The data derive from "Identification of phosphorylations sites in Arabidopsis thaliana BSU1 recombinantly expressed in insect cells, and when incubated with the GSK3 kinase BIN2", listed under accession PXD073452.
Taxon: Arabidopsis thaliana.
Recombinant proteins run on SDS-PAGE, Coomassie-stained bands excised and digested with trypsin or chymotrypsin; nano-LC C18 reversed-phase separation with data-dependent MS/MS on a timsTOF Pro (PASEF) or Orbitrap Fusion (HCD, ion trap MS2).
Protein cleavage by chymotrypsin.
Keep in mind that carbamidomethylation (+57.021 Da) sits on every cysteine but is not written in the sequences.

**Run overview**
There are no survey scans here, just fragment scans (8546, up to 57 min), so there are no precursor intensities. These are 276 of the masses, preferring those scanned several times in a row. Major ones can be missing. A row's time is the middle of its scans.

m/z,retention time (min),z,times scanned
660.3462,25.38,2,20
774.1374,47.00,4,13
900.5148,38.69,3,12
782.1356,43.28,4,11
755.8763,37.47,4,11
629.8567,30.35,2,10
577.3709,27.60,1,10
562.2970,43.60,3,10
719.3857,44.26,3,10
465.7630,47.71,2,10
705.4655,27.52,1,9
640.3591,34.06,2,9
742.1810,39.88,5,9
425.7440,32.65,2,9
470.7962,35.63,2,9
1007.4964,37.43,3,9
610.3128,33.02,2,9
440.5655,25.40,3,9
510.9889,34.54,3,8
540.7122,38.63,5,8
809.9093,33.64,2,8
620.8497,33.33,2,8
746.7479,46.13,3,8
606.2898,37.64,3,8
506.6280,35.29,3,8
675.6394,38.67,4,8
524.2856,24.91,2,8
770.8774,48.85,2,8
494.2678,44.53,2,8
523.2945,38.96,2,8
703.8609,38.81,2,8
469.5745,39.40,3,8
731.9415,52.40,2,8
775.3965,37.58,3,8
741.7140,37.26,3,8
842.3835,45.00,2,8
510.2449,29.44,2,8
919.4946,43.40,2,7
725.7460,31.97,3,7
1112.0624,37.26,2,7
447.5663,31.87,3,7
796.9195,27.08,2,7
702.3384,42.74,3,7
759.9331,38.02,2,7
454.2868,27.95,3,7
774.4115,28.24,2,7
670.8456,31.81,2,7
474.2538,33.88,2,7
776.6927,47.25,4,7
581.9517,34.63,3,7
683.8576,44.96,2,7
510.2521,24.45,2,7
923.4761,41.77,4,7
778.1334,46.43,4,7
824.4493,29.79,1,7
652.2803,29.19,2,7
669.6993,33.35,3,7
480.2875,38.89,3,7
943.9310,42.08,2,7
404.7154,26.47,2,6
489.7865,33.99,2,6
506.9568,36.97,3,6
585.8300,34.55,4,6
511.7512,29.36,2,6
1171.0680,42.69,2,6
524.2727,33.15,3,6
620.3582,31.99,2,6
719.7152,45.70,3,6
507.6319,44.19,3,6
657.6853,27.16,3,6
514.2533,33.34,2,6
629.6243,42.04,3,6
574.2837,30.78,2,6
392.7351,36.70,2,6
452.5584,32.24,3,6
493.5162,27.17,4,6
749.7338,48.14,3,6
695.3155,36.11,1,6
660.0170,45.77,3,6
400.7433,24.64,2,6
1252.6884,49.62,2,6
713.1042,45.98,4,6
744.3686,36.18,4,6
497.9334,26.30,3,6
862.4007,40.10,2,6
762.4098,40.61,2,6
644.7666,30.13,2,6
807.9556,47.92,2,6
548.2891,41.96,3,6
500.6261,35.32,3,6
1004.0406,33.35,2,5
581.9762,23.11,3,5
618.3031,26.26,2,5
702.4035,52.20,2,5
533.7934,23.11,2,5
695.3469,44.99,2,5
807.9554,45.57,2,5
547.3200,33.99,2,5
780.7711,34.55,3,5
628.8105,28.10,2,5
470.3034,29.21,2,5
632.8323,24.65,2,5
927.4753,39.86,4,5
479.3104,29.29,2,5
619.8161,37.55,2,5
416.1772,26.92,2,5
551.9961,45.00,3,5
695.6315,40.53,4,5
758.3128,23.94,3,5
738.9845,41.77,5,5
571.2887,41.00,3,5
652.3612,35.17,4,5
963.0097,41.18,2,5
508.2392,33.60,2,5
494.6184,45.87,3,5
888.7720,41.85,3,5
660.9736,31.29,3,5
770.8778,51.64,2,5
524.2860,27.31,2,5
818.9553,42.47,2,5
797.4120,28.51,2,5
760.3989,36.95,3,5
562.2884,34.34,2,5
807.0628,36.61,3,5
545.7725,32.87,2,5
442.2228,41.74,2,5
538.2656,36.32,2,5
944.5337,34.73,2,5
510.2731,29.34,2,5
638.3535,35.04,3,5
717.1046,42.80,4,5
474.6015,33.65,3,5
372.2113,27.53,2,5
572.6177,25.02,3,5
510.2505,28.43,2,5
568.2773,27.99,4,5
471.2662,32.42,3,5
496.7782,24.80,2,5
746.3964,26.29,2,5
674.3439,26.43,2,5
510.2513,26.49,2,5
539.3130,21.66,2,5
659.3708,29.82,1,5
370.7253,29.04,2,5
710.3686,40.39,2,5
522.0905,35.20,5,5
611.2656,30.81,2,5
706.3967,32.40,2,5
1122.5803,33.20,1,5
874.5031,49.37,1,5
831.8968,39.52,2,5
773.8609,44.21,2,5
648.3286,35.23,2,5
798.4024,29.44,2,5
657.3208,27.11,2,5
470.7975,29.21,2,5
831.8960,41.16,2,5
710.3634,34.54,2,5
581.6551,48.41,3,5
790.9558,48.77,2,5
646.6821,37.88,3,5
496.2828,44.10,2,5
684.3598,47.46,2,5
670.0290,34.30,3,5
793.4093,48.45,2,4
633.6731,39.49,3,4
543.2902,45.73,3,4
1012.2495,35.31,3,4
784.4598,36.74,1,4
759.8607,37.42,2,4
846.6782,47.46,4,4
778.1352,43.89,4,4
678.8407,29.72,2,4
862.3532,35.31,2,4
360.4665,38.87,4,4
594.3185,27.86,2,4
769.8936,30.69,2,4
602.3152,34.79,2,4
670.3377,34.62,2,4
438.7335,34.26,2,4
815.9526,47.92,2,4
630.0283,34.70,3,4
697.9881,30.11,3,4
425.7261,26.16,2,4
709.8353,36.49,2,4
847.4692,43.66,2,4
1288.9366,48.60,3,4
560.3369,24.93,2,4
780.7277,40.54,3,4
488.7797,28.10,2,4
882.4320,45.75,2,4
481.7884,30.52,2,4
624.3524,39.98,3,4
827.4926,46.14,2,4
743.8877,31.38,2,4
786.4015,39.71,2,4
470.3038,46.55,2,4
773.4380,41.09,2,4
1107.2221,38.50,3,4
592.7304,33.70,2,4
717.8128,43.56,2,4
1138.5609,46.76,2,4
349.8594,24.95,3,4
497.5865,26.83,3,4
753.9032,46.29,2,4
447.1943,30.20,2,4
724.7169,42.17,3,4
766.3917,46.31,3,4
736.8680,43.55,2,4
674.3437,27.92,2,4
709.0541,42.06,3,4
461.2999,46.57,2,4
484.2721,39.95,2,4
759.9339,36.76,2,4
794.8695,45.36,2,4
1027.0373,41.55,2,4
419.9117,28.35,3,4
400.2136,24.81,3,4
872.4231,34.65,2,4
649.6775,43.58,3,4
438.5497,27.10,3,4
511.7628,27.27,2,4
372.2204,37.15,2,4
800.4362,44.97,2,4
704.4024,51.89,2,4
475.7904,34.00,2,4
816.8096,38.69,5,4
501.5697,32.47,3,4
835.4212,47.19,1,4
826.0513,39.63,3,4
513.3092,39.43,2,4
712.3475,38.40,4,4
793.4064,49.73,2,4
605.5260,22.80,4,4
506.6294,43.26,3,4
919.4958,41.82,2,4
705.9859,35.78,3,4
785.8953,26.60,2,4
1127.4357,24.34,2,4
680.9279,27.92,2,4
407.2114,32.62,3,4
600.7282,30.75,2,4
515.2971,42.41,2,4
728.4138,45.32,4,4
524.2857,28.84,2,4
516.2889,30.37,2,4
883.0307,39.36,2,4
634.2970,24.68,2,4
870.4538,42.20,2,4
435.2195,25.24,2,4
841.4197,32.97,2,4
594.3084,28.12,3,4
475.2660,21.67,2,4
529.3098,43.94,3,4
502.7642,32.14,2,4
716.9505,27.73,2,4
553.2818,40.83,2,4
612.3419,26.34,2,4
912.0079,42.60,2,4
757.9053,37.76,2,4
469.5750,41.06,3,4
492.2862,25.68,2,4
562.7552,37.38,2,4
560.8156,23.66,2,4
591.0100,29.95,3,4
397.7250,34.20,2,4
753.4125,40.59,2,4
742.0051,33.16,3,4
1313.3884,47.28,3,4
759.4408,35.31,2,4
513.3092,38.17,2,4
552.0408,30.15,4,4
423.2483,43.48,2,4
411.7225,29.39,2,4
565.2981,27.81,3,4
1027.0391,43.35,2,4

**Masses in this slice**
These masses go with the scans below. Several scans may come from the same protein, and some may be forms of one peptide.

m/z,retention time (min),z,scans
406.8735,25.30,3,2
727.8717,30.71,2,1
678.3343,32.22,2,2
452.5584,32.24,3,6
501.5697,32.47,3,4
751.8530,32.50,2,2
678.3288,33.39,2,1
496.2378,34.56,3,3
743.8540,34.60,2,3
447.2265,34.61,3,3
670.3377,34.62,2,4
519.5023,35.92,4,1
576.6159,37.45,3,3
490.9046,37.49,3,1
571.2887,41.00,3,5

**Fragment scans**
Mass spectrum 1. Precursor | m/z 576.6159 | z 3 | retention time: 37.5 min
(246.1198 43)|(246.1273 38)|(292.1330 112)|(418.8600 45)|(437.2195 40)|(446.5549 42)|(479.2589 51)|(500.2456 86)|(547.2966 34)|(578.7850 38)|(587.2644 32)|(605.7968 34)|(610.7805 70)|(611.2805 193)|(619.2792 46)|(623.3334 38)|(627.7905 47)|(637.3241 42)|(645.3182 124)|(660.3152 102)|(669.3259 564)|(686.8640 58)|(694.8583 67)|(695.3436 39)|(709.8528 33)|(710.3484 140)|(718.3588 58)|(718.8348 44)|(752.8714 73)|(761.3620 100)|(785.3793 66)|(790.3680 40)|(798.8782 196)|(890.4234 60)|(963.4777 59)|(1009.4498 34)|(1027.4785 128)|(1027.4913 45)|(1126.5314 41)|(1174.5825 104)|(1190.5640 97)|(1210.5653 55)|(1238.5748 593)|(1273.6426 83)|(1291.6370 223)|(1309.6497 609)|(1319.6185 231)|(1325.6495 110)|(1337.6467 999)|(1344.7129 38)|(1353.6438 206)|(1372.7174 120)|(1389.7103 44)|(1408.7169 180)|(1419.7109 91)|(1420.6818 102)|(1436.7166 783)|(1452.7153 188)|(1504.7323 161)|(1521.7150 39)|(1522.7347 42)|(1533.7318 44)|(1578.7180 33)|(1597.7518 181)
Peak assignments: y2 292.1330; b7 890.4234; b8 1027.4785; b10 1238.5748; b11 1337.6467; b11²⁺ 669.3259; b12 1436.7166; b13²⁺ 798.8782; b8-CH4SO 963.4777; b10-CH4SO 1174.5825; b10-NH3²⁺ 611.2805; b11-CH4SO 1273.6426; b11-H2O²⁺ 660.3152; b12-CH4SO 1372.7174; b12-H2O²⁺ 709.8528; b12-NH3²⁺ 710.3484; b13-NH3²⁺ 790.3680; a11 1309.6497; a12 1408.7169
Sequence: QLMRVM[+15.9949]DHPNVVCL (confidence 50%); alternatively QLM[+15.9949]RVMDHPNVVCL (confidence 35%)
Localization is not certain.
Source protein: Shaggy-related protein kinase eta (ASK7, Q39011)

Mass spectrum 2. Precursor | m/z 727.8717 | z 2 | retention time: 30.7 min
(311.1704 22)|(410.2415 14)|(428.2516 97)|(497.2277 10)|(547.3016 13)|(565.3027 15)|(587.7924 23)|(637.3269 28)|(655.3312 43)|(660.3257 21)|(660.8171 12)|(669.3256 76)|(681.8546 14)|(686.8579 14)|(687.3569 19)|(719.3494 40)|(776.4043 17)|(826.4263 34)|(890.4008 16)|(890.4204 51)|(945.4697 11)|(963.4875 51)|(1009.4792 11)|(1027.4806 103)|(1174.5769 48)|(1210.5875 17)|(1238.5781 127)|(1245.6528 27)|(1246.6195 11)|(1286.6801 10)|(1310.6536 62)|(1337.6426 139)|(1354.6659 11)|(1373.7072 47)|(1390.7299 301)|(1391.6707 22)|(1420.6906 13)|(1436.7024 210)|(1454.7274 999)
Peak assignments: y4 428.2516; y5 565.3027; b7 890.4204; b8 1027.4806; b10 1238.5781; b11 1337.6426; b11²⁺ 669.3256; y4-H2O 410.2415; b7-CH4SO 826.4263; b8-CH4SO 963.4875; b10-CH4SO 1174.5769; b11-H2O²⁺ 660.3257; b11-NH3²⁺ 660.8171; a10 1210.5875; p-NH3²⁺ 719.3494; p 1454.7274; int(PNV) 311.1704
Sequence: QLMRVM[+15.9949]DHPNVV (confidence 45%); alternatively QLM[+15.9949]RVMDHPNVV (confidence 45%)
Localization is not certain.
Source protein: Shaggy-related protein kinase eta (ASK7, Q39011)

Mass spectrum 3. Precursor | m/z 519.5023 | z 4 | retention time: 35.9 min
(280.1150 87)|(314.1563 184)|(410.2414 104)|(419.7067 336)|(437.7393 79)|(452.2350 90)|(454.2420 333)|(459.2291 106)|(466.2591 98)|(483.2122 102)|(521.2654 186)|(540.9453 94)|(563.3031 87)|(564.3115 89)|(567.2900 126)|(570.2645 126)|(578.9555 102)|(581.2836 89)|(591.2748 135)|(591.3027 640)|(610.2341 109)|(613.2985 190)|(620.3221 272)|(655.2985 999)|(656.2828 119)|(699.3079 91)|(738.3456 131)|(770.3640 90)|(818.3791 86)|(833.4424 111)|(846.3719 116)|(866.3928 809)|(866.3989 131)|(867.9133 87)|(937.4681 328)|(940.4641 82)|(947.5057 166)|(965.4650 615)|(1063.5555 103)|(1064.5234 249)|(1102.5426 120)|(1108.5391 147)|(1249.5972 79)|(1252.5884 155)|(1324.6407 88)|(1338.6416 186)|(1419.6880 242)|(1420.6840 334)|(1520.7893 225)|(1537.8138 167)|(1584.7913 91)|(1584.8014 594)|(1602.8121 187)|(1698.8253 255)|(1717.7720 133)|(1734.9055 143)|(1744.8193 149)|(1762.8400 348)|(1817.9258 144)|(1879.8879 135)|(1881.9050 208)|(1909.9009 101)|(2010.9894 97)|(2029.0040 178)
Peak assignments: y4 610.2341; y5 738.3456; y11 1420.6840; b5 655.2985; b7 866.3928; b8 965.4650; b9 1064.5234; b13 1602.8121; b14 1762.8400; b15 1909.9009; b4-CH4SO 454.2420; b5-CH4SO 591.3027; b13-H2O 1584.7913; b14-CH4SO 1698.8253; b14-H2O 1744.8193; a8 937.4681; a15 1881.9050; int(PNVV) 410.2414
Sequence: RVM[+15.9949]DHPNVVCLKHCFF (confidence 98%)
Source protein: Shaggy-related protein kinase eta (ASK7, Q39011)

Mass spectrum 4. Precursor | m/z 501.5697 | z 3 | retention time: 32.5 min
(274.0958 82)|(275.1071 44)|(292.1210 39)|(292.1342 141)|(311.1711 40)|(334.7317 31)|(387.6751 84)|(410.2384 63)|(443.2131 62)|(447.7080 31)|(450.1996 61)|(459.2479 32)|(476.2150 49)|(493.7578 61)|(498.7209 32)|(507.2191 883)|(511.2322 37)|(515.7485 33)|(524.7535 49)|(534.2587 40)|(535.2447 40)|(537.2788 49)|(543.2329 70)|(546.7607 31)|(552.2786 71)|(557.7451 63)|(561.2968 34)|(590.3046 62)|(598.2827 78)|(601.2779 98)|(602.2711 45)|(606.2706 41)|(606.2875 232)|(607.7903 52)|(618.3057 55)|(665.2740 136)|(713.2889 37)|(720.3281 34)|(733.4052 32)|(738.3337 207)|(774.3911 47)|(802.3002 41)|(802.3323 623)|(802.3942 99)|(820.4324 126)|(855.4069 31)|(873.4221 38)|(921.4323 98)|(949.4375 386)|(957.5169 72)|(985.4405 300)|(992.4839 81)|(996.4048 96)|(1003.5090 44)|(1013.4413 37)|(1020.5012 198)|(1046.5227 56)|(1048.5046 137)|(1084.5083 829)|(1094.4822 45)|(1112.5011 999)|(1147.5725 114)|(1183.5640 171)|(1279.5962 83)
Peak assignments: y2 292.1342; b5 665.2740; b6 802.3323; b7²⁺ 450.1996; b8 1013.4413; b8²⁺ 507.2191; b9 1112.5011; b10²⁺ 606.2875; b5-CH4SO 601.2779; b6-CH4SO 738.3337; b8-CH4SO 949.4375; b8-NH3 996.4048; b9-CH4SO 1048.5046; b9-H2O 1094.4822; b10-CH4SO 1147.5725; a8 985.4405; a9 1084.5083; int(PNV) 311.1711; int(PNVV) 410.2384
Sequence: M[+15.9949]RVM[+15.9949]DHPNVVCL (confidence 99%)
Source protein: Shaggy-related protein kinase eta (ASK7, Q39011)

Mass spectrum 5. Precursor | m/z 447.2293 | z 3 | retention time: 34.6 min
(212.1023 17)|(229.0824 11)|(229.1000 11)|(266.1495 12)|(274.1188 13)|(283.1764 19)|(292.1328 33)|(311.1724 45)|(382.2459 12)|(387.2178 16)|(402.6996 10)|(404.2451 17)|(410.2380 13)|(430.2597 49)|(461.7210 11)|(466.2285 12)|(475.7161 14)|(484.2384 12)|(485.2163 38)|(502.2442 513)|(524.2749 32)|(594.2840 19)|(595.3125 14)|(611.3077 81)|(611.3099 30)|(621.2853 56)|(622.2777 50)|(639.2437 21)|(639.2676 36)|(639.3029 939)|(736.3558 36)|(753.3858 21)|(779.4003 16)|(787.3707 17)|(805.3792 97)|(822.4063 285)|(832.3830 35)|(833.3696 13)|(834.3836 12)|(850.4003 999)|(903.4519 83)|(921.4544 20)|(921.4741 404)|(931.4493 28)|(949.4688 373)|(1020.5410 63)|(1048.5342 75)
Against scan 4, the neutral mass is about 163.02 Da lighter. Recurring here: scan 4's y2. Moved by the same mass: that scan's b5 to 502.2442 (b4 here), b6 to 639.3029 (b5 here), b8 to 850.4003 (b7 here), b9 to 949.4688 (b8 here).
Peak assignments: y2 292.1328; b3 387.2178; b4 502.2442; b5 639.3029; b6 736.3558; b7 850.4003; b8 949.4688; b9 1048.5342; b4-H2O 484.2384; b4-NH3 485.2163; b5-NH3 622.2777; b7-H2O 832.3830; b7-NH3 833.3696; b8-H2O 931.4493; b8-H2O²⁺ 466.2285; a5 611.3077; a7 822.4063; a8 921.4741; a9 1020.5410; int(PN) 212.1023; int(PNV) 311.1724; int(PNVV) 410.2380
Sequence: RVMDHPNVVCL (confidence 99%)
Source protein: Shaggy-related protein kinase eta (ASK7, Q39011)

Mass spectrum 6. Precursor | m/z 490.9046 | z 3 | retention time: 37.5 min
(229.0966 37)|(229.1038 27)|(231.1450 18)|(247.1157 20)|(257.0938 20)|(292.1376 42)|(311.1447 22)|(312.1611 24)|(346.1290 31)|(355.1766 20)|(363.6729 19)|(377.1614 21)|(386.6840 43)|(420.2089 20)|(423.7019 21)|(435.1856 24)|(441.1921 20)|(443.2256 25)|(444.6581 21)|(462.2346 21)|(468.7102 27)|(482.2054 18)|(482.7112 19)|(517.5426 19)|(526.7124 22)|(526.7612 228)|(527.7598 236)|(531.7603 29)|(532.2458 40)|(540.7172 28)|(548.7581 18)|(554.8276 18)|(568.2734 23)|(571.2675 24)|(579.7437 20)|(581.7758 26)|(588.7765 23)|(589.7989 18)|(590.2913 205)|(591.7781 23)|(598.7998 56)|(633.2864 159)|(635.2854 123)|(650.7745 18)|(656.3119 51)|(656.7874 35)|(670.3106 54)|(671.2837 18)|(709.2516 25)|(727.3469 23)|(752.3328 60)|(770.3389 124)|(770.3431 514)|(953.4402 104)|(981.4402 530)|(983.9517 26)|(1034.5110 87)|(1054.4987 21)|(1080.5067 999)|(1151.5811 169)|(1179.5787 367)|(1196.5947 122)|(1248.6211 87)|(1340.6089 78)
Compared with scan 4, the neutral mass is about 32.00 Da lighter. Moved by the same mass, divided by the ion's charge: that scan's b5 to 633.2864, b6 to 770.3431, b8 to 981.4402, b9 to 1080.5067, b10²⁺ to 590.2913.
Peak assignments: b5 633.2864; b6 770.3431; b8 981.4402; b9 1080.5067; b10 1179.5787; b10²⁺ 590.2913; b11²⁺ 670.3106; y8-NH3²⁺ 468.7102; b6-H2O 752.3328; b6-NH3²⁺ 377.1614; b8-NH3²⁺ 482.7112; b9-NH3²⁺ 532.2458; b10-NH3²⁺ 581.7758; a8 953.4402; a10 1151.5811
Sequence: MRVMDHPNVVCL (confidence 99%)
Source protein: Shaggy-related protein kinase eta (ASK7, Q39011)

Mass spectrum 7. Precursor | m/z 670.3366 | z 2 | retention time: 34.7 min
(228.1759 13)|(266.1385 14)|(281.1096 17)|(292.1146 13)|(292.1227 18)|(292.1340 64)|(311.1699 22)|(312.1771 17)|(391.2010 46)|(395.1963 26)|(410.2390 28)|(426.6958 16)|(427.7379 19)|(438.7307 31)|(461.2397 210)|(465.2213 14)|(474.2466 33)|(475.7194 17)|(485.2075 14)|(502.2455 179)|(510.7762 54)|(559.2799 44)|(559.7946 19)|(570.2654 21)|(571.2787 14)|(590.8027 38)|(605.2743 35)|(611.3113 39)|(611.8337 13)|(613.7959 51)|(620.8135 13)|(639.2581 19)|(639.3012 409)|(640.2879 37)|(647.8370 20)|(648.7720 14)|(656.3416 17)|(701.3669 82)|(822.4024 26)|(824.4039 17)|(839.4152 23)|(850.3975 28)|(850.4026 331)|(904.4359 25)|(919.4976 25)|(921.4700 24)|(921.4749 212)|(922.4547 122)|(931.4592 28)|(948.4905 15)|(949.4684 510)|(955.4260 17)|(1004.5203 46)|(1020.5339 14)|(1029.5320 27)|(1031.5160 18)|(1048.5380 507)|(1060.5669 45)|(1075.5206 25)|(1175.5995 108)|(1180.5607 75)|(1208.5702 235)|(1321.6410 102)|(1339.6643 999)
The same neutral mass as scan 5, at another charge and at about the same time. Recurring here: scan 5's b4, b5, b7, b8, b9 and y2.
Peak assignments: y2 292.1340; y3 391.2010; y6 701.3669; b4 502.2455; b5 639.3012; b7 850.3975; b8 949.4684; b9 1048.5380; b10 1208.5702; b8-H2O 931.4592; b9-NH3 1031.5160; a4 474.2466; a5 611.3113; a7 822.4024; a8 921.4749; p 1339.6643; int(PNV) 311.1699; int(PNVV) 410.2390
Sequence: RVMDHPNVVCL (confidence 99%)
Source protein: Shaggy-related protein kinase eta (ASK7, Q39011)

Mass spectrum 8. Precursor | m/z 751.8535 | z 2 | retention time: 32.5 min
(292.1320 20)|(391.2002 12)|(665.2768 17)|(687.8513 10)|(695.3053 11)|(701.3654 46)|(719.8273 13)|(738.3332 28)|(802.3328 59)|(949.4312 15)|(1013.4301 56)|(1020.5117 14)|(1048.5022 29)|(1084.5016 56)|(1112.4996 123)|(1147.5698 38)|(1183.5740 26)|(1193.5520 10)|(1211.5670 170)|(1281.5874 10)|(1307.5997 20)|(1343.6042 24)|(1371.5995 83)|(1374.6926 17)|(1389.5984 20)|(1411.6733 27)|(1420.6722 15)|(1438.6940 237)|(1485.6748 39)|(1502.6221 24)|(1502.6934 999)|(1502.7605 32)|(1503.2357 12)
The same neutral mass as scan 4, in a different charge state and at about the same time. Shared peaks include scan 4's b5, b6, b8, b9 and y2.
Peak assignments: y2 292.1320; y3 391.2002; y6 701.3654; b5 665.2768; b6 802.3328; b8 1013.4301; b9 1112.4996; b10 1211.5670; b11 1371.5995; b6-CH4SO 738.3332; b8-CH4SO 949.4312; b9-CH4SO 1048.5022; b10-CH4SO 1147.5698; b10-H2O 1193.5520; b11-CH4SO 1307.5997; a9 1084.5016; a10 1183.5740; a11 1343.6042; p 1502.6934
Sequence: M[+15.9949]RVM[+15.9949]DHPNVVCL (confidence 99%)
Source protein: Shaggy-related protein kinase eta (ASK7, Q39011)

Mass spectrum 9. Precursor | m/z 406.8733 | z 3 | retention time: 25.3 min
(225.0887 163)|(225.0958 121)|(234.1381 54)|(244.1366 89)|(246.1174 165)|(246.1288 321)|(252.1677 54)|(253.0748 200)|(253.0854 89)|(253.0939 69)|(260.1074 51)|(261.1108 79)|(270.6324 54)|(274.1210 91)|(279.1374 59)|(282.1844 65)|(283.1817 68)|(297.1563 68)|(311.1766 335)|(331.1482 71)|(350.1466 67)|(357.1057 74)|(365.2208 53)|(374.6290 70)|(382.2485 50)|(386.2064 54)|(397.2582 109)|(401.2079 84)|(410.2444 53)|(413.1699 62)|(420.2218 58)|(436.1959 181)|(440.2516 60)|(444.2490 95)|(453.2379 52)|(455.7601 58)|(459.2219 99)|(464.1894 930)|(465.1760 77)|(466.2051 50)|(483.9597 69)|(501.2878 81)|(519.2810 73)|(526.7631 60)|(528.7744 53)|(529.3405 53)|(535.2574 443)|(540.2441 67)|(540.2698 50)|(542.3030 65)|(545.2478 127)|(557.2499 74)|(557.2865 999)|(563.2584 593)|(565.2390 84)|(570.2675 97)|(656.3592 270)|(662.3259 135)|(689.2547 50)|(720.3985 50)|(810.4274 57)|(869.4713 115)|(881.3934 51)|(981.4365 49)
Peak assignments: y3 397.2582; y4 557.2865; y5 656.3592; y7 869.4713; b2 253.0939; b3 350.1466; b4 464.1894; b5 563.2584; b6 662.3259; y4-NH3²⁺ 270.6324; b5-H2O 545.2478; b8-H2O²⁺ 459.2219; a2 225.0958; a4 436.1959; int(CL-CO) 246.1288; int(VC) 260.1074; int(CL) 274.1210; int(VCLK) 501.2878; int(PNVVC) 570.2675
Sequence: DHPNVVCLKH (confidence 99%)
Source protein: Shaggy-related protein kinase eta (ASK7, Q39011) (or a close relative)

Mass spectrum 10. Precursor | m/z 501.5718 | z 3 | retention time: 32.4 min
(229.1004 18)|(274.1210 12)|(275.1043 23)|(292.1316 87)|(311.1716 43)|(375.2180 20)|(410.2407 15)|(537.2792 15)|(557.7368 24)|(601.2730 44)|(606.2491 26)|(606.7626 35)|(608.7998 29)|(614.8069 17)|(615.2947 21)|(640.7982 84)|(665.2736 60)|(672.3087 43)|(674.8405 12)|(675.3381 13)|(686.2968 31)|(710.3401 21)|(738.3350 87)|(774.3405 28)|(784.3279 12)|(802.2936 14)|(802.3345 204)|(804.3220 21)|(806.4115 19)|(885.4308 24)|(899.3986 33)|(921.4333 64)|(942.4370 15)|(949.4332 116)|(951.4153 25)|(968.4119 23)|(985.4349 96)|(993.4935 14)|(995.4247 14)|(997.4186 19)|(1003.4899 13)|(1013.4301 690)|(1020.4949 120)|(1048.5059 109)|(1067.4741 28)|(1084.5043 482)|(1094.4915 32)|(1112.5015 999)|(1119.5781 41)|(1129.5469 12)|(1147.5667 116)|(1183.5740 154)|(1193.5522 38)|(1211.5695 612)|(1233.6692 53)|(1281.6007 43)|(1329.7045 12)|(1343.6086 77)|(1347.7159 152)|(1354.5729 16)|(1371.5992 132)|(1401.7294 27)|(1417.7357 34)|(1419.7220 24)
The same neutral mass as scan 8, in a different charge state and at about the same time. Shared peaks include that scan's b5, b6, b8, b9, b10, b11 and y2.
Peak assignments: y2 292.1316; b5 665.2736; b6 802.3345; b7 899.3986; b8 1013.4301; b9 1112.5015; b10 1211.5695; b11 1371.5992; b11²⁺ 686.2968; y2-H2O 274.1210; b5-CH4SO 601.2730; b6-CH4SO 738.3350; b6-H2O 784.3279; b8-CH4SO 949.4332; b8-H2O 995.4247; b9-CH4SO 1048.5059; b9-H2O 1094.4915; b10-CH4SO 1147.5667; b10-H2O 1193.5522; b11-NH3 1354.5729; a3 375.2180; a6 774.3405; a8 985.4349; a9 1084.5043; a10 1183.5740; a11 1343.6086; int(PNV) 311.1716; int(PNVV) 410.2407
Sequence: M[+15.9949]RVM[+15.9949]DHPNVVCL (confidence 99%)
Source protein: Shaggy-related protein kinase eta (ASK7, Q39011)

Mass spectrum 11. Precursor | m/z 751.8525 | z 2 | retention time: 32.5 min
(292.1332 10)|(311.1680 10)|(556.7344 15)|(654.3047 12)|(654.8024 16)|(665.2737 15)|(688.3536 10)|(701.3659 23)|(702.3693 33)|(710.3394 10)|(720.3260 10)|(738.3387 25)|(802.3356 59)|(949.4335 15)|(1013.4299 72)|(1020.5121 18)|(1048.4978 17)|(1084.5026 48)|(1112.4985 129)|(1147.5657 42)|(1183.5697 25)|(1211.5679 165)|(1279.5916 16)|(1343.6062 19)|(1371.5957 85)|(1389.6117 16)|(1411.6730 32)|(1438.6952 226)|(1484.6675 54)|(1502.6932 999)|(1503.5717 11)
The same precursor as scan 8 and at about the same time. Shared peaks include that scan's b5, b6, b8, b9, b10, b11, y2 and y6.
Peak assignments: y2 292.1332; y6 701.3659; b5 665.2737; b6 802.3356; b8 1013.4299; b9 1112.4985; b10 1211.5679; b11 1371.5957; b6-CH4SO 738.3387; b8-CH4SO 949.4335; b9-CH4SO 1048.4978; b10-CH4SO 1147.5657; a9 1084.5026; a10 1183.5697; a11 1343.6062; p 1502.6932
Sequence: M[+15.9949]RVM[+15.9949]DHPNVVCL (confidence 99%)
Source protein: Shaggy-related protein kinase eta (ASK7, Q39011)

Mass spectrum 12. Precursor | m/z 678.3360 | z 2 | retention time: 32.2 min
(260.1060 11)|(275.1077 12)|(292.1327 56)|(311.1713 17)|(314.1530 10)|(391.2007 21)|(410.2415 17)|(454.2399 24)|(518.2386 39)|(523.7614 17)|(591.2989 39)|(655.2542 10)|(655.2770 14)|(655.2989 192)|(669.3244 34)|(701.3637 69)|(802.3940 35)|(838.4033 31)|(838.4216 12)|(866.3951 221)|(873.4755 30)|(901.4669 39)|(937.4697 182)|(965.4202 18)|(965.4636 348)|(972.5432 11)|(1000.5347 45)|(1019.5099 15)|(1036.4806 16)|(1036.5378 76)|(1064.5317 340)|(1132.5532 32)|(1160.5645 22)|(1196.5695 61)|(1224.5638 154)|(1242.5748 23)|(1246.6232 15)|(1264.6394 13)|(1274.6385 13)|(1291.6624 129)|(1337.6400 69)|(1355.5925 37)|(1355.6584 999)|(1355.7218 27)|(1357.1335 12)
Against scan 5, this peptide measures about 15.99 Da heavier. Shared peaks include scan 5's y2. Shifted by that mass: that scan's b4 to 518.2386, b5 to 655.2989, b7 to 866.3951, b8 to 965.4636, b9 to 1064.5317.
Peak assignments: y2 292.1327; y3 391.2007; y6 701.3637; y7 838.4216; b4 518.2386; b5 655.2989; b7 866.3951; b8 965.4636; b9 1064.5317; b10 1224.5638; b4-CH4SO 454.2399; b5-CH4SO 591.2989; b7-CH4SO 802.3940; b8-CH4SO 901.4669; b9-CH4SO 1000.5347; b9-H2O²⁺ 523.7614; b10-CH4SO 1160.5645; a7 838.4033; a8 937.4697; a9 1036.5378; a10 1196.5695; p-H2O²⁺ 669.3244; p 1355.6584; int(VC) 260.1060; int(PNV) 311.1713; int(PNVV) 410.2415
Sequence: RVM[+15.9949]DHPNVVCL (confidence 99%)
Source protein: Shaggy-related protein kinase eta (ASK7, Q39011)

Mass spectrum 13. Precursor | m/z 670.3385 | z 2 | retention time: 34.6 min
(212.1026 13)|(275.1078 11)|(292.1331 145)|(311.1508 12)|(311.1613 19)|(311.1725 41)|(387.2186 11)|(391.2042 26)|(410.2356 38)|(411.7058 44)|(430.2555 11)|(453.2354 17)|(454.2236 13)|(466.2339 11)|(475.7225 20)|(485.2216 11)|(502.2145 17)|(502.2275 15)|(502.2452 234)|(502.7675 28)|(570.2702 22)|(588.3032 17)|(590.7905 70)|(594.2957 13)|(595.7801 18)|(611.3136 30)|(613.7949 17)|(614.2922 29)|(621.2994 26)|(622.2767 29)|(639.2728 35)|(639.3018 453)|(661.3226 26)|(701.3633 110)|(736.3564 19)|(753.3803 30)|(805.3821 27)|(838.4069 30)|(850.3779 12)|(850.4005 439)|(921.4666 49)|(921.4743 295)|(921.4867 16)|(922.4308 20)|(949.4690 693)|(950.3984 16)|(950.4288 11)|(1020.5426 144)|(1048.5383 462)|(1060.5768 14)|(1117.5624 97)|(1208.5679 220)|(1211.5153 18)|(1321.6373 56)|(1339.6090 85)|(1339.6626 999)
The same neutral mass as scan 5, in a different charge state and at about the same time. The peaks in common include scan 5's b3, b4, b5, b6, b7, b8, b9 and y2.
Peak assignments: y2 292.1331; y3 391.2042; y6 701.3633; b3 387.2186; b4 502.2452; b5 639.3018; b6 736.3564; b7 850.4005; b8 949.4690; b9 1048.5383; b10 1208.5679; b4-NH3 485.2216; b5-H2O 621.2994; b5-NH3 622.2767; b5-H2O²⁺ 311.1508; b8-H2O²⁺ 466.2339; b10-H2O²⁺ 595.7801; a5 611.3136; a8 921.4743; a9 1020.5426; p 1339.6626; int(PN) 212.1026; int(PNV) 311.1725; int(PNVVC) 570.2702
Sequence: RVMDHPNVVCL (confidence 99%)
Source protein: Shaggy-related protein kinase eta (ASK7, Q39011)

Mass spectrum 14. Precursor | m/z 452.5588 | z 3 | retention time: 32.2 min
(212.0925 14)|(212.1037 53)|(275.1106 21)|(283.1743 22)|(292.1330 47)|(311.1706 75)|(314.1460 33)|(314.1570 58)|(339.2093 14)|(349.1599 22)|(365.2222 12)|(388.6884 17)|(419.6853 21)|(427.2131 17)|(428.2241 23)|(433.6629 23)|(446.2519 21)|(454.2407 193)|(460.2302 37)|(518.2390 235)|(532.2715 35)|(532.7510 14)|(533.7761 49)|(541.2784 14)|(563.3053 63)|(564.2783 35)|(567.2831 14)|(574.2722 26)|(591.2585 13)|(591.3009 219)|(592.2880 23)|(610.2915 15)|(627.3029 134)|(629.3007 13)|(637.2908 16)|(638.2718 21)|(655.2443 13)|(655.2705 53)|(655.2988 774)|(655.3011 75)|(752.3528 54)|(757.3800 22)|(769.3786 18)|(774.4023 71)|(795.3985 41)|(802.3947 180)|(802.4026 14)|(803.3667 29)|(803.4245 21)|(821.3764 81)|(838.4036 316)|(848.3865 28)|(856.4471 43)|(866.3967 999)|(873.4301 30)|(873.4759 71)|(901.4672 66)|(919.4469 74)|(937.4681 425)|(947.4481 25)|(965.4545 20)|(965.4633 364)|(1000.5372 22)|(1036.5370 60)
The same neutral mass as scan 12, at another charge and at about the same time. The peaks in common include scan 12's b4, b5, b7, b8 and y2.
Peak assignments: y2 292.1330; b4 518.2390; b5 655.2988; b6 752.3528; b7 866.3967; b8 965.4633; b4-CH4SO 454.2407; b5-CH4SO 591.3009; b5-H2O 637.2908; b5-NH3 638.2718; b7-CH4SO 802.3947; b7-H2O 848.3865; b8-CH4SO 901.4672; b8-H2O 947.4481; b9-CH4SO 1000.5372; a5 627.3029; a7 838.4036; a8 937.4681; int(PN) 212.1037; int(PNV) 311.1706; int(HPN) 349.1599
Sequence: RVM[+15.9949]DHPNVVCL (confidence 99%)
Source protein: Shaggy-related protein kinase eta (ASK7, Q39011)

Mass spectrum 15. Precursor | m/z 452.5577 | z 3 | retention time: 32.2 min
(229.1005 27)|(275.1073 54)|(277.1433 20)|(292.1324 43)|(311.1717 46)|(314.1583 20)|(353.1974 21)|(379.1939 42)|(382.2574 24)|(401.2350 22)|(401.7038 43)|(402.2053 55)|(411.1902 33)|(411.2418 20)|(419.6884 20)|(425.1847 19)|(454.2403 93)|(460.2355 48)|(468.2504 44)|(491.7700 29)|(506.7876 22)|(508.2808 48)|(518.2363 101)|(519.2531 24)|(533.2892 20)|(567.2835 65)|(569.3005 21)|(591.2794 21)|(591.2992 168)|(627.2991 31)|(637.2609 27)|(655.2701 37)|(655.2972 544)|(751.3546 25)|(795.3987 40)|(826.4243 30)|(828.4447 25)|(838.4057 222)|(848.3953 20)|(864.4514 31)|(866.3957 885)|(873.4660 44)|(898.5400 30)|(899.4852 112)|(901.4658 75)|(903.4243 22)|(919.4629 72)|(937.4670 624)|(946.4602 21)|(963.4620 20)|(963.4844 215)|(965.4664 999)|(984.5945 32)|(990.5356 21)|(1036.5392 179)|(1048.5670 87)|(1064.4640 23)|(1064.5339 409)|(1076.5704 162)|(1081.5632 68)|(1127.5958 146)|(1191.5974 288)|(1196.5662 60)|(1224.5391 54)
The same precursor as scan 14 and at about the same time. Shared peaks include scan 14's b4, b5, b7, b8 and y2.
Peak assignments: y2 292.1324; b4 518.2363; b5 655.2972; b7 866.3957; b8 965.4664; b9 1064.5339; b10 1224.5391; y10-H2O²⁺ 591.2794; b4-CH4SO 454.2403; b5-CH4SO 591.2992; b7-H2O 848.3953; b7-NH3²⁺ 425.1847; b8-CH4SO 901.4658; a5 627.2991; a8 937.4670; a9 1036.5392; a10 1196.5662; int(PNV) 311.1717
Sequence: RVM[+15.9949]DHPNVVCL (confidence 99%)
Source protein: Shaggy-related protein kinase eta (ASK7, Q39011)

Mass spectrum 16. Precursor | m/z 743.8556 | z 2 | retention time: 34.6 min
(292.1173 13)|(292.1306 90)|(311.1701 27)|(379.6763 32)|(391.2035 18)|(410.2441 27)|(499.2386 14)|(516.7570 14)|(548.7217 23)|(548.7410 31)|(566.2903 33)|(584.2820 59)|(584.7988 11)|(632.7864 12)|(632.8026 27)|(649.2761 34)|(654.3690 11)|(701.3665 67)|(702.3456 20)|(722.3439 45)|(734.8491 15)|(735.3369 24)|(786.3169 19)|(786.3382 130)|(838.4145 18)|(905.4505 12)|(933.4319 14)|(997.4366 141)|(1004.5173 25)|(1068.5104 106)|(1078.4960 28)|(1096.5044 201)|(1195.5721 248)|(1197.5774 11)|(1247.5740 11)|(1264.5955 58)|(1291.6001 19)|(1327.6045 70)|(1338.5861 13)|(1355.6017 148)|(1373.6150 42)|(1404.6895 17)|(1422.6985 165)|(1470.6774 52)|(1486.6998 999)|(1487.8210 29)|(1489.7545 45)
Compared with scan 4, this peptide measures about 15.99 Da lighter. Shared peaks include that scan's y2. Moved by the same mass: scan 4's b5 to 649.2761, b6 to 786.3382, b8 to 997.4366, b9 to 1096.5044.
Peak assignments: y2 292.1306; y3 391.2035; y6 701.3665; y7 838.4145; b5 649.2761; b6 786.3382; b8 997.4366; b9 1096.5044; b10 1195.5721; b11 1355.6017; b6-CH4SO 722.3439; b8-CH4SO 933.4319; b9-H2O 1078.4960; b11-CH4SO 1291.6001; b11-NH3 1338.5861; a9 1068.5104; a11 1327.6045; p-H2O²⁺ 734.8491; p-NH3²⁺ 735.3369; p 1486.6998; int(PNV) 311.1701
Sequence: MRVM[+15.9949]DHPNVVCL (confidence 85%); alternatively M[+15.9949]RVMDHPNVVCL (confidence 15%)
Localization is not certain.
Source protein: Shaggy-related protein kinase eta (ASK7, Q39011)

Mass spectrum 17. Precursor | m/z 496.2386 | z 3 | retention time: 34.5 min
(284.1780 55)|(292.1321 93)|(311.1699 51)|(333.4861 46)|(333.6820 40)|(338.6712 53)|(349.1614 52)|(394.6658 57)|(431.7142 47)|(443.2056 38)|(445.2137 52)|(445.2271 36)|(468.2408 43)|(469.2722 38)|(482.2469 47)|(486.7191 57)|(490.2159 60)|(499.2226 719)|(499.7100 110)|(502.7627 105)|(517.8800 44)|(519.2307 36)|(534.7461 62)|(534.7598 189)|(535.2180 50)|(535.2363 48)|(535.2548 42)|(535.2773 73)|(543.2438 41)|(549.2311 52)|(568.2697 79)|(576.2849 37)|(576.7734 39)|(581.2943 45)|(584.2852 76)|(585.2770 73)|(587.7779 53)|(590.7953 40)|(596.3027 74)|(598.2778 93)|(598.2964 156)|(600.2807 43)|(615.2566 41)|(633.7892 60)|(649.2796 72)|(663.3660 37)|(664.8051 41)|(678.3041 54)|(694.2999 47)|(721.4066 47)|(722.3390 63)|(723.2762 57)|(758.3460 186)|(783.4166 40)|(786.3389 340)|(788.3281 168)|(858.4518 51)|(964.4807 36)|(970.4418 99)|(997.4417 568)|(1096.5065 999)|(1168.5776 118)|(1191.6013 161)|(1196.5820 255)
The same neutral mass as scan 16, in a different charge state and at about the same time. The peaks in common include scan 16's b5, b6, b8, b9 and y2.
Peak assignments: y2 292.1321; y10²⁺ 600.2807; b5 649.2796; b6 786.3389; b8 997.4417; b8²⁺ 499.2226; b9 1096.5065; b10²⁺ 598.2964; b11²⁺ 678.3041; b6-CH4SO 722.3390; b8-H2O²⁺ 490.2159; a6 758.3460; int(PNV) 311.1699; int(HPN) 349.1614
Sequence: MRVM[+15.9949]DHPNVVCL (confidence 80%); alternatively M[+15.9949]RVMDHPNVVCL (confidence 15%)
Localization is not certain.
Source protein: Shaggy-related protein kinase eta (ASK7, Q39011)

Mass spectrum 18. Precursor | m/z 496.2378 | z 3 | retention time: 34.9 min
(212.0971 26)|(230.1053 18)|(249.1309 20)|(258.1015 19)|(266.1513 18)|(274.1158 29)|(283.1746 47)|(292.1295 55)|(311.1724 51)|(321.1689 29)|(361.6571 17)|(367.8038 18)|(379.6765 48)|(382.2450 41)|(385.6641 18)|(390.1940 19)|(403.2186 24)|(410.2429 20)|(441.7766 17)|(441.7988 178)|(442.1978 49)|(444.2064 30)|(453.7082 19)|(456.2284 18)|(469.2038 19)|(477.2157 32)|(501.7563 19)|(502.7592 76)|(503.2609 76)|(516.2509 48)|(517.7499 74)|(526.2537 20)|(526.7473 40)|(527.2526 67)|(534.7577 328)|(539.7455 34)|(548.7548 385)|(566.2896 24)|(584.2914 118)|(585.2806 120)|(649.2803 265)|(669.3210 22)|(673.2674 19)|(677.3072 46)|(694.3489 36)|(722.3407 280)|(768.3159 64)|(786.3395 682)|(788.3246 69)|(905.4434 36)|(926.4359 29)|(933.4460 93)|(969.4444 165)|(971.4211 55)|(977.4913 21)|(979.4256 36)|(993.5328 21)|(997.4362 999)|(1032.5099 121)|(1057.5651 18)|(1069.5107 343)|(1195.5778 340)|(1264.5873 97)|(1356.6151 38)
The same neutral mass as scan 16, at another charge and at about the same time. A modification may sit on another residue here, which would move the fragments between the two sites. The peaks in common include scan 16's b5, b6, b8, b10 and y2.
Peak assignments: y2 292.1295; b3 403.2186; b5 649.2803; b6 786.3395; b7²⁺ 442.1978; b8 997.4362; b9²⁺ 548.7548; b10 1195.5778; b4-H2O 516.2509; b5-CH4SO 585.2806; b6-CH4SO 722.3407; b6-H2O 768.3159; b8-H2O 979.4256; b9-CH4SO 1032.5099; b9-H2O²⁺ 539.7455; a8 969.4444; int(PNV) 311.1724; int(PNVV) 410.2429
Sequence: M[+15.9949]RVMDHPNVVCL (confidence 65%); alternatively MRVM[+15.9949]DHPNVVCL (confidence 35%)
Localization is not certain.
Source protein: Shaggy-related protein kinase eta (ASK7, Q39011)

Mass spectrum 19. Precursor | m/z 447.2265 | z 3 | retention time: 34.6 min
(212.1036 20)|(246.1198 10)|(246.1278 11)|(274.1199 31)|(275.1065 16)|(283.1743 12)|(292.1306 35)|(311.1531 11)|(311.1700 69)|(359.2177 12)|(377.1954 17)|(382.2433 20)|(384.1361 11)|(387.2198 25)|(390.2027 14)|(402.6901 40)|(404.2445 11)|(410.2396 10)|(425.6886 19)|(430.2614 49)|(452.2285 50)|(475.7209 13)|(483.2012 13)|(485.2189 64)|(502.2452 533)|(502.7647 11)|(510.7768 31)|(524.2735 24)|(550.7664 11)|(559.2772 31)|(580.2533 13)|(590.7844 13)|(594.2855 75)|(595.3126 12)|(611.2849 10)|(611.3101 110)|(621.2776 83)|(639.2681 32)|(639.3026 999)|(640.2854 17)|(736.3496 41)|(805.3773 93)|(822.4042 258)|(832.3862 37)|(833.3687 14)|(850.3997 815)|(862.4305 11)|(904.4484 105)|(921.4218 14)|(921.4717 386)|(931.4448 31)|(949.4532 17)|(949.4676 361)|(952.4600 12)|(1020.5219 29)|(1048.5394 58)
Same neutral mass as scan 7, at another charge and at about the same time. The peaks in common include that scan's b4, b5, b7, b8, b9 and y2.
Peak assignments: y2 292.1306; b3 387.2198; b4 502.2452; b5 639.3026; b6 736.3496; b7 850.3997; b8 949.4676; b9 1048.5394; y2-H2O 274.1199; b4-NH3 485.2189; b5-H2O²⁺ 311.1531; b7-H2O 832.3862; b7-NH3 833.3687; b8-H2O 931.4448; a3 359.2177; a5 611.3101; a7 822.4042; a8 921.4717; int(PN) 212.1036; int(PNV) 311.1700; int(MDH) 384.1361; int(PNVV) 410.2396; int(VMDH) 483.2012
Sequence: RVMDHPNVVCL (confidence 99%)
Source protein: Shaggy-related protein kinase eta (ASK7, Q39011)

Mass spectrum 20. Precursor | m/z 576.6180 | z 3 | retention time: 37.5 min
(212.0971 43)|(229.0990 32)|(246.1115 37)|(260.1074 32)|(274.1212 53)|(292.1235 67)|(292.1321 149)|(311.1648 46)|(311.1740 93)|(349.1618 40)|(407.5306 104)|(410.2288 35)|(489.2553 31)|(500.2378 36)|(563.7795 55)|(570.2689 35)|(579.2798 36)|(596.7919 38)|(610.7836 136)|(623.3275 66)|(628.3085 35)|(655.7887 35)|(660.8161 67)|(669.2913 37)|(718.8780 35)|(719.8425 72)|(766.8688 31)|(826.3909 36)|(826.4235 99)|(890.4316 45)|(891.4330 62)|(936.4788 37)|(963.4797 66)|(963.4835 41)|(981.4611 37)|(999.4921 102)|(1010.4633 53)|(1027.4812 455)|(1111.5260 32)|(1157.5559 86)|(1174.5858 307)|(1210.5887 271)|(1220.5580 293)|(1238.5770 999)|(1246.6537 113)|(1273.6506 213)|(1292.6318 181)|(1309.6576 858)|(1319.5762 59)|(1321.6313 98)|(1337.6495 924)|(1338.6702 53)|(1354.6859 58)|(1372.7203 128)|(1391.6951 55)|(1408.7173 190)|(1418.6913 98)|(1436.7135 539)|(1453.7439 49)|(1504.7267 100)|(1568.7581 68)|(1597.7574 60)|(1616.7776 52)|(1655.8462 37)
Compared with scan 10, this peptide measures about 225.14 Da heavier. Recurring here: scan 10's y2. Moved by the same mass: scan 10's b6 to 1027.4812 (b8 here), b8 to 1238.5770 (b10 here), b9 to 1337.6495 (b11 here), b10 to 1436.7135 (b12 here).
Peak assignments: y2 292.1321; b8 1027.4812; b10 1238.5770; b11 1337.6495; b12 1436.7135; y2-H2O 274.1212; b7-CH4SO 826.4235; b8-CH4SO 963.4835; b8-NH3 1010.4633; b10-CH4SO 1174.5858; b10-H2O 1220.5580; b10-H2O²⁺ 610.7836; b11-CH4SO 1273.6506; b11-NH3²⁺ 660.8161; b12-CH4SO 1372.7203; b12-H2O 1418.6913; a8 999.4921; a10 1210.5887; a11 1309.6576; a12 1408.7173; int(VC) 260.1074; int(PNV) 311.1740; int(HPN) 349.1618; int(PNVVC) 570.2689
Sequence: QLMRVM[+15.9949]DHPNVVCL (confidence 50%); alternatively QLM[+15.9949]RVMDHPNVVCL (confidence 35%)
Localization is not certain.
Source protein: Shaggy-related protein kinase eta (ASK7, Q39011)

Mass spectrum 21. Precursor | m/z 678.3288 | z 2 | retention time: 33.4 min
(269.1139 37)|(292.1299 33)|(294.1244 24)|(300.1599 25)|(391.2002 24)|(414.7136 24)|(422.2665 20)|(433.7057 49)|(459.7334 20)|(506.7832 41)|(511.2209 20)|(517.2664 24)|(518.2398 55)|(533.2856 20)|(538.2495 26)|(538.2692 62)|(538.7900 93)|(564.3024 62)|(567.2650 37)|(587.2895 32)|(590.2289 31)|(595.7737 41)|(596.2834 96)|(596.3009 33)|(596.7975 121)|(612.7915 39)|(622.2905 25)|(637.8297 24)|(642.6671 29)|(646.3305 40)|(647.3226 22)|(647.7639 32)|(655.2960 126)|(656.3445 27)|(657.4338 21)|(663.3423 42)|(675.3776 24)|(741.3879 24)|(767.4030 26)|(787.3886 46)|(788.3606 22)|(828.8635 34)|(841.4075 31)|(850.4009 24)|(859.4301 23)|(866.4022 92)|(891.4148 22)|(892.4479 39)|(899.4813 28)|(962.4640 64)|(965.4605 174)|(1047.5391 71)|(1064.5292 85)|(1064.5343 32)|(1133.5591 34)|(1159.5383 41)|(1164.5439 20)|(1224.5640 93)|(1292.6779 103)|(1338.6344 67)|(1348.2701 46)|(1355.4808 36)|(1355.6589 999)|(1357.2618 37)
The same neutral mass as scan 15, in a different charge state. Recurring here: scan 15's b4, b5, b7, b8, b9, b10 and y2.
Peak assignments: y2 292.1299; y3 391.2002; b4 518.2398; b5 655.2960; b7 866.4022; b7²⁺ 433.7057; b8 965.4605; b9 1064.5292; b10 1224.5640; b10²⁺ 612.7915; y5-NH3 587.2895; p-CH4SO²⁺ 646.3305; p 1355.6589
Sequence: RVM[+15.9949]DHPNVVCL (confidence 90%)
Source protein: Shaggy-related protein kinase eta (ASK7, Q39011)

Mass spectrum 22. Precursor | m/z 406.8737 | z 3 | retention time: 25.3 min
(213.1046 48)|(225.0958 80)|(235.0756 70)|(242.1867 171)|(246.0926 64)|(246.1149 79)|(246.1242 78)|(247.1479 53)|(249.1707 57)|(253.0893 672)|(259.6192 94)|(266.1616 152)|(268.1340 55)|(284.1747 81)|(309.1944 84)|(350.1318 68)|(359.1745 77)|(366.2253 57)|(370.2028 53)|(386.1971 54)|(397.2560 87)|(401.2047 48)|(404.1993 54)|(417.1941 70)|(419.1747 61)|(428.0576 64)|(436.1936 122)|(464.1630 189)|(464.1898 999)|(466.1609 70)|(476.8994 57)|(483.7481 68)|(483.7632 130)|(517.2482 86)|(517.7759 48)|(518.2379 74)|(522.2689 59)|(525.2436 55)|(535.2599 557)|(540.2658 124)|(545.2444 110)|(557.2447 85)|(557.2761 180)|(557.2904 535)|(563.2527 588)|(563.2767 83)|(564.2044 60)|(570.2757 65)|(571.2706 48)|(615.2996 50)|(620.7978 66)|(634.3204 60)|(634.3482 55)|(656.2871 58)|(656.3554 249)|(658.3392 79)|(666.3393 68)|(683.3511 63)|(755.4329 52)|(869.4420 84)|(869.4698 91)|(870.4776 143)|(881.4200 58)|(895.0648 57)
The same precursor as scan 9 and at about the same time. Recurring here: that scan's b2, b4, b5, y3, y4, y5 and y7.
Peak assignments: y2 284.1747; y3 397.2560; y4 557.2904; y5 656.3554; y6 755.4329; y7 869.4698; y8²⁺ 483.7632; b2 253.0893; b4 464.1898; b5 563.2527; y2-H2O 266.1616; y4-NH3 540.2658; b5-H2O 545.2444; a2 225.0958; a4 436.1936; a5 535.2599; p-NH3³⁺ 401.2047; int(LK) 242.1867; int(VVC) 359.1745; int(PNVVC) 570.2757; int(PNVVCL) 683.3511
Sequence: DHPNVVCLKH (confidence 99%)
Source protein: Shaggy-related protein kinase eta (ASK7, Q39011) (or a close relative)

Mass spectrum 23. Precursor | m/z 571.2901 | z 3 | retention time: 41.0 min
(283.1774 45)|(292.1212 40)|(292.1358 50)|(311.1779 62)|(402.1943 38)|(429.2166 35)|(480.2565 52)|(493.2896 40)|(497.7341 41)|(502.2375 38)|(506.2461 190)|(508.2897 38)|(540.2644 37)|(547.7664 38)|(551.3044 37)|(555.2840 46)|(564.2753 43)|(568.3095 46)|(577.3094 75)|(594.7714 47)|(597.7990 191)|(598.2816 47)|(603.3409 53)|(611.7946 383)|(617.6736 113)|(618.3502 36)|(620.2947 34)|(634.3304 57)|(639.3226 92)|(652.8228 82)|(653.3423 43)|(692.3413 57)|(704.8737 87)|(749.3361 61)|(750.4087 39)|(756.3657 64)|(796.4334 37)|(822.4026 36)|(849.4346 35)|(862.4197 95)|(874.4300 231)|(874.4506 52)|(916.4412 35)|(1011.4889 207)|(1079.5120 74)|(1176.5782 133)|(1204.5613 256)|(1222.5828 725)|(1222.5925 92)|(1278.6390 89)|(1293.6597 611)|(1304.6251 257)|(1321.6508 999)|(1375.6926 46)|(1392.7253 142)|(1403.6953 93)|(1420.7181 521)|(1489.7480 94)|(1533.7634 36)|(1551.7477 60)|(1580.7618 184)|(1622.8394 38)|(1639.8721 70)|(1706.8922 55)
Compared with scan 6, the neutral mass is about 241.16 Da heavier. Shifted by that mass: scan 6's b5 to 874.4300 (b7 here), b6 to 1011.4889 (b8 here), b8 to 1222.5828 (b10 here), b9 to 1321.6508 (b11 here), b10 to 1420.7181 (b12 here).
Peak assignments: y2 292.1358; b7 874.4300; b8 1011.4889; b8²⁺ 506.2461; b10 1222.5828; b10²⁺ 611.7946; b11 1321.6508; b12 1420.7181; b13 1580.7618; b8-NH3²⁺ 497.7341; b10-H2O 1204.5613; b11-NH3 1304.6251; b11-NH3²⁺ 652.8228; b12-NH3 1403.6953; a11 1293.6597; a12 1392.7253
Sequence: QLMRVMDHPNVVCL (confidence 90%)
Source protein: Shaggy-related protein kinase eta (ASK7, Q39011)

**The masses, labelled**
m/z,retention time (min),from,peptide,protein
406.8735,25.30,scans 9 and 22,DHPNVVCLKH,ASK7 (or a close relative)
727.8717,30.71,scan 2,QLMRVM[+15.9949]DHPNVV (site uncertain),ASK7
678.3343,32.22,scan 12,RVM[+15.9949]DHPNVVCL,ASK7
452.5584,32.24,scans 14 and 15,RVM[+15.9949]DHPNVVCL,ASK7
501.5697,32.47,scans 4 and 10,M[+15.9949]RVM[+15.9949]DHPNVVCL,ASK7
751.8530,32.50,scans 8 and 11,M[+15.9949]RVM[+15.9949]DHPNVVCL,ASK7
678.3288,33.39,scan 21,RVM[+15.9949]DHPNVVCL,ASK7
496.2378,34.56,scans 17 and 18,MRVM[+15.9949]DHPNVVCL (site uncertain),ASK7
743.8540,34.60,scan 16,MRVM[+15.9949]DHPNVVCL (site uncertain),ASK7
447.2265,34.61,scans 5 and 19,RVMDHPNVVCL,ASK7
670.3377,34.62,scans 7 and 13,RVMDHPNVVCL,ASK7
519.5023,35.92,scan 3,RVM[+15.9949]DHPNVVCLKHCFF,ASK7
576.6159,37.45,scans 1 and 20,QLMRVM[+15.9949]DHPNVVCL (site uncertain),ASK7
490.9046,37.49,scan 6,MRVMDHPNVVCL,ASK7
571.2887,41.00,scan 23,QLMRVMDHPNVVCL,ASK7

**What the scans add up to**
- Scans 1, 2, 3, 4, 5, 6, 7, 8, 9, 10, 11, 12, 13, 14, 15, 16, 17, 18, 19, 20, 21, 22 and 23: 6 peptides of Shaggy-related protein kinase eta (ASK7, Q39011). These scans cover residues 83-101 of its 380 residues. 1 of the peptides could also come from a close relative.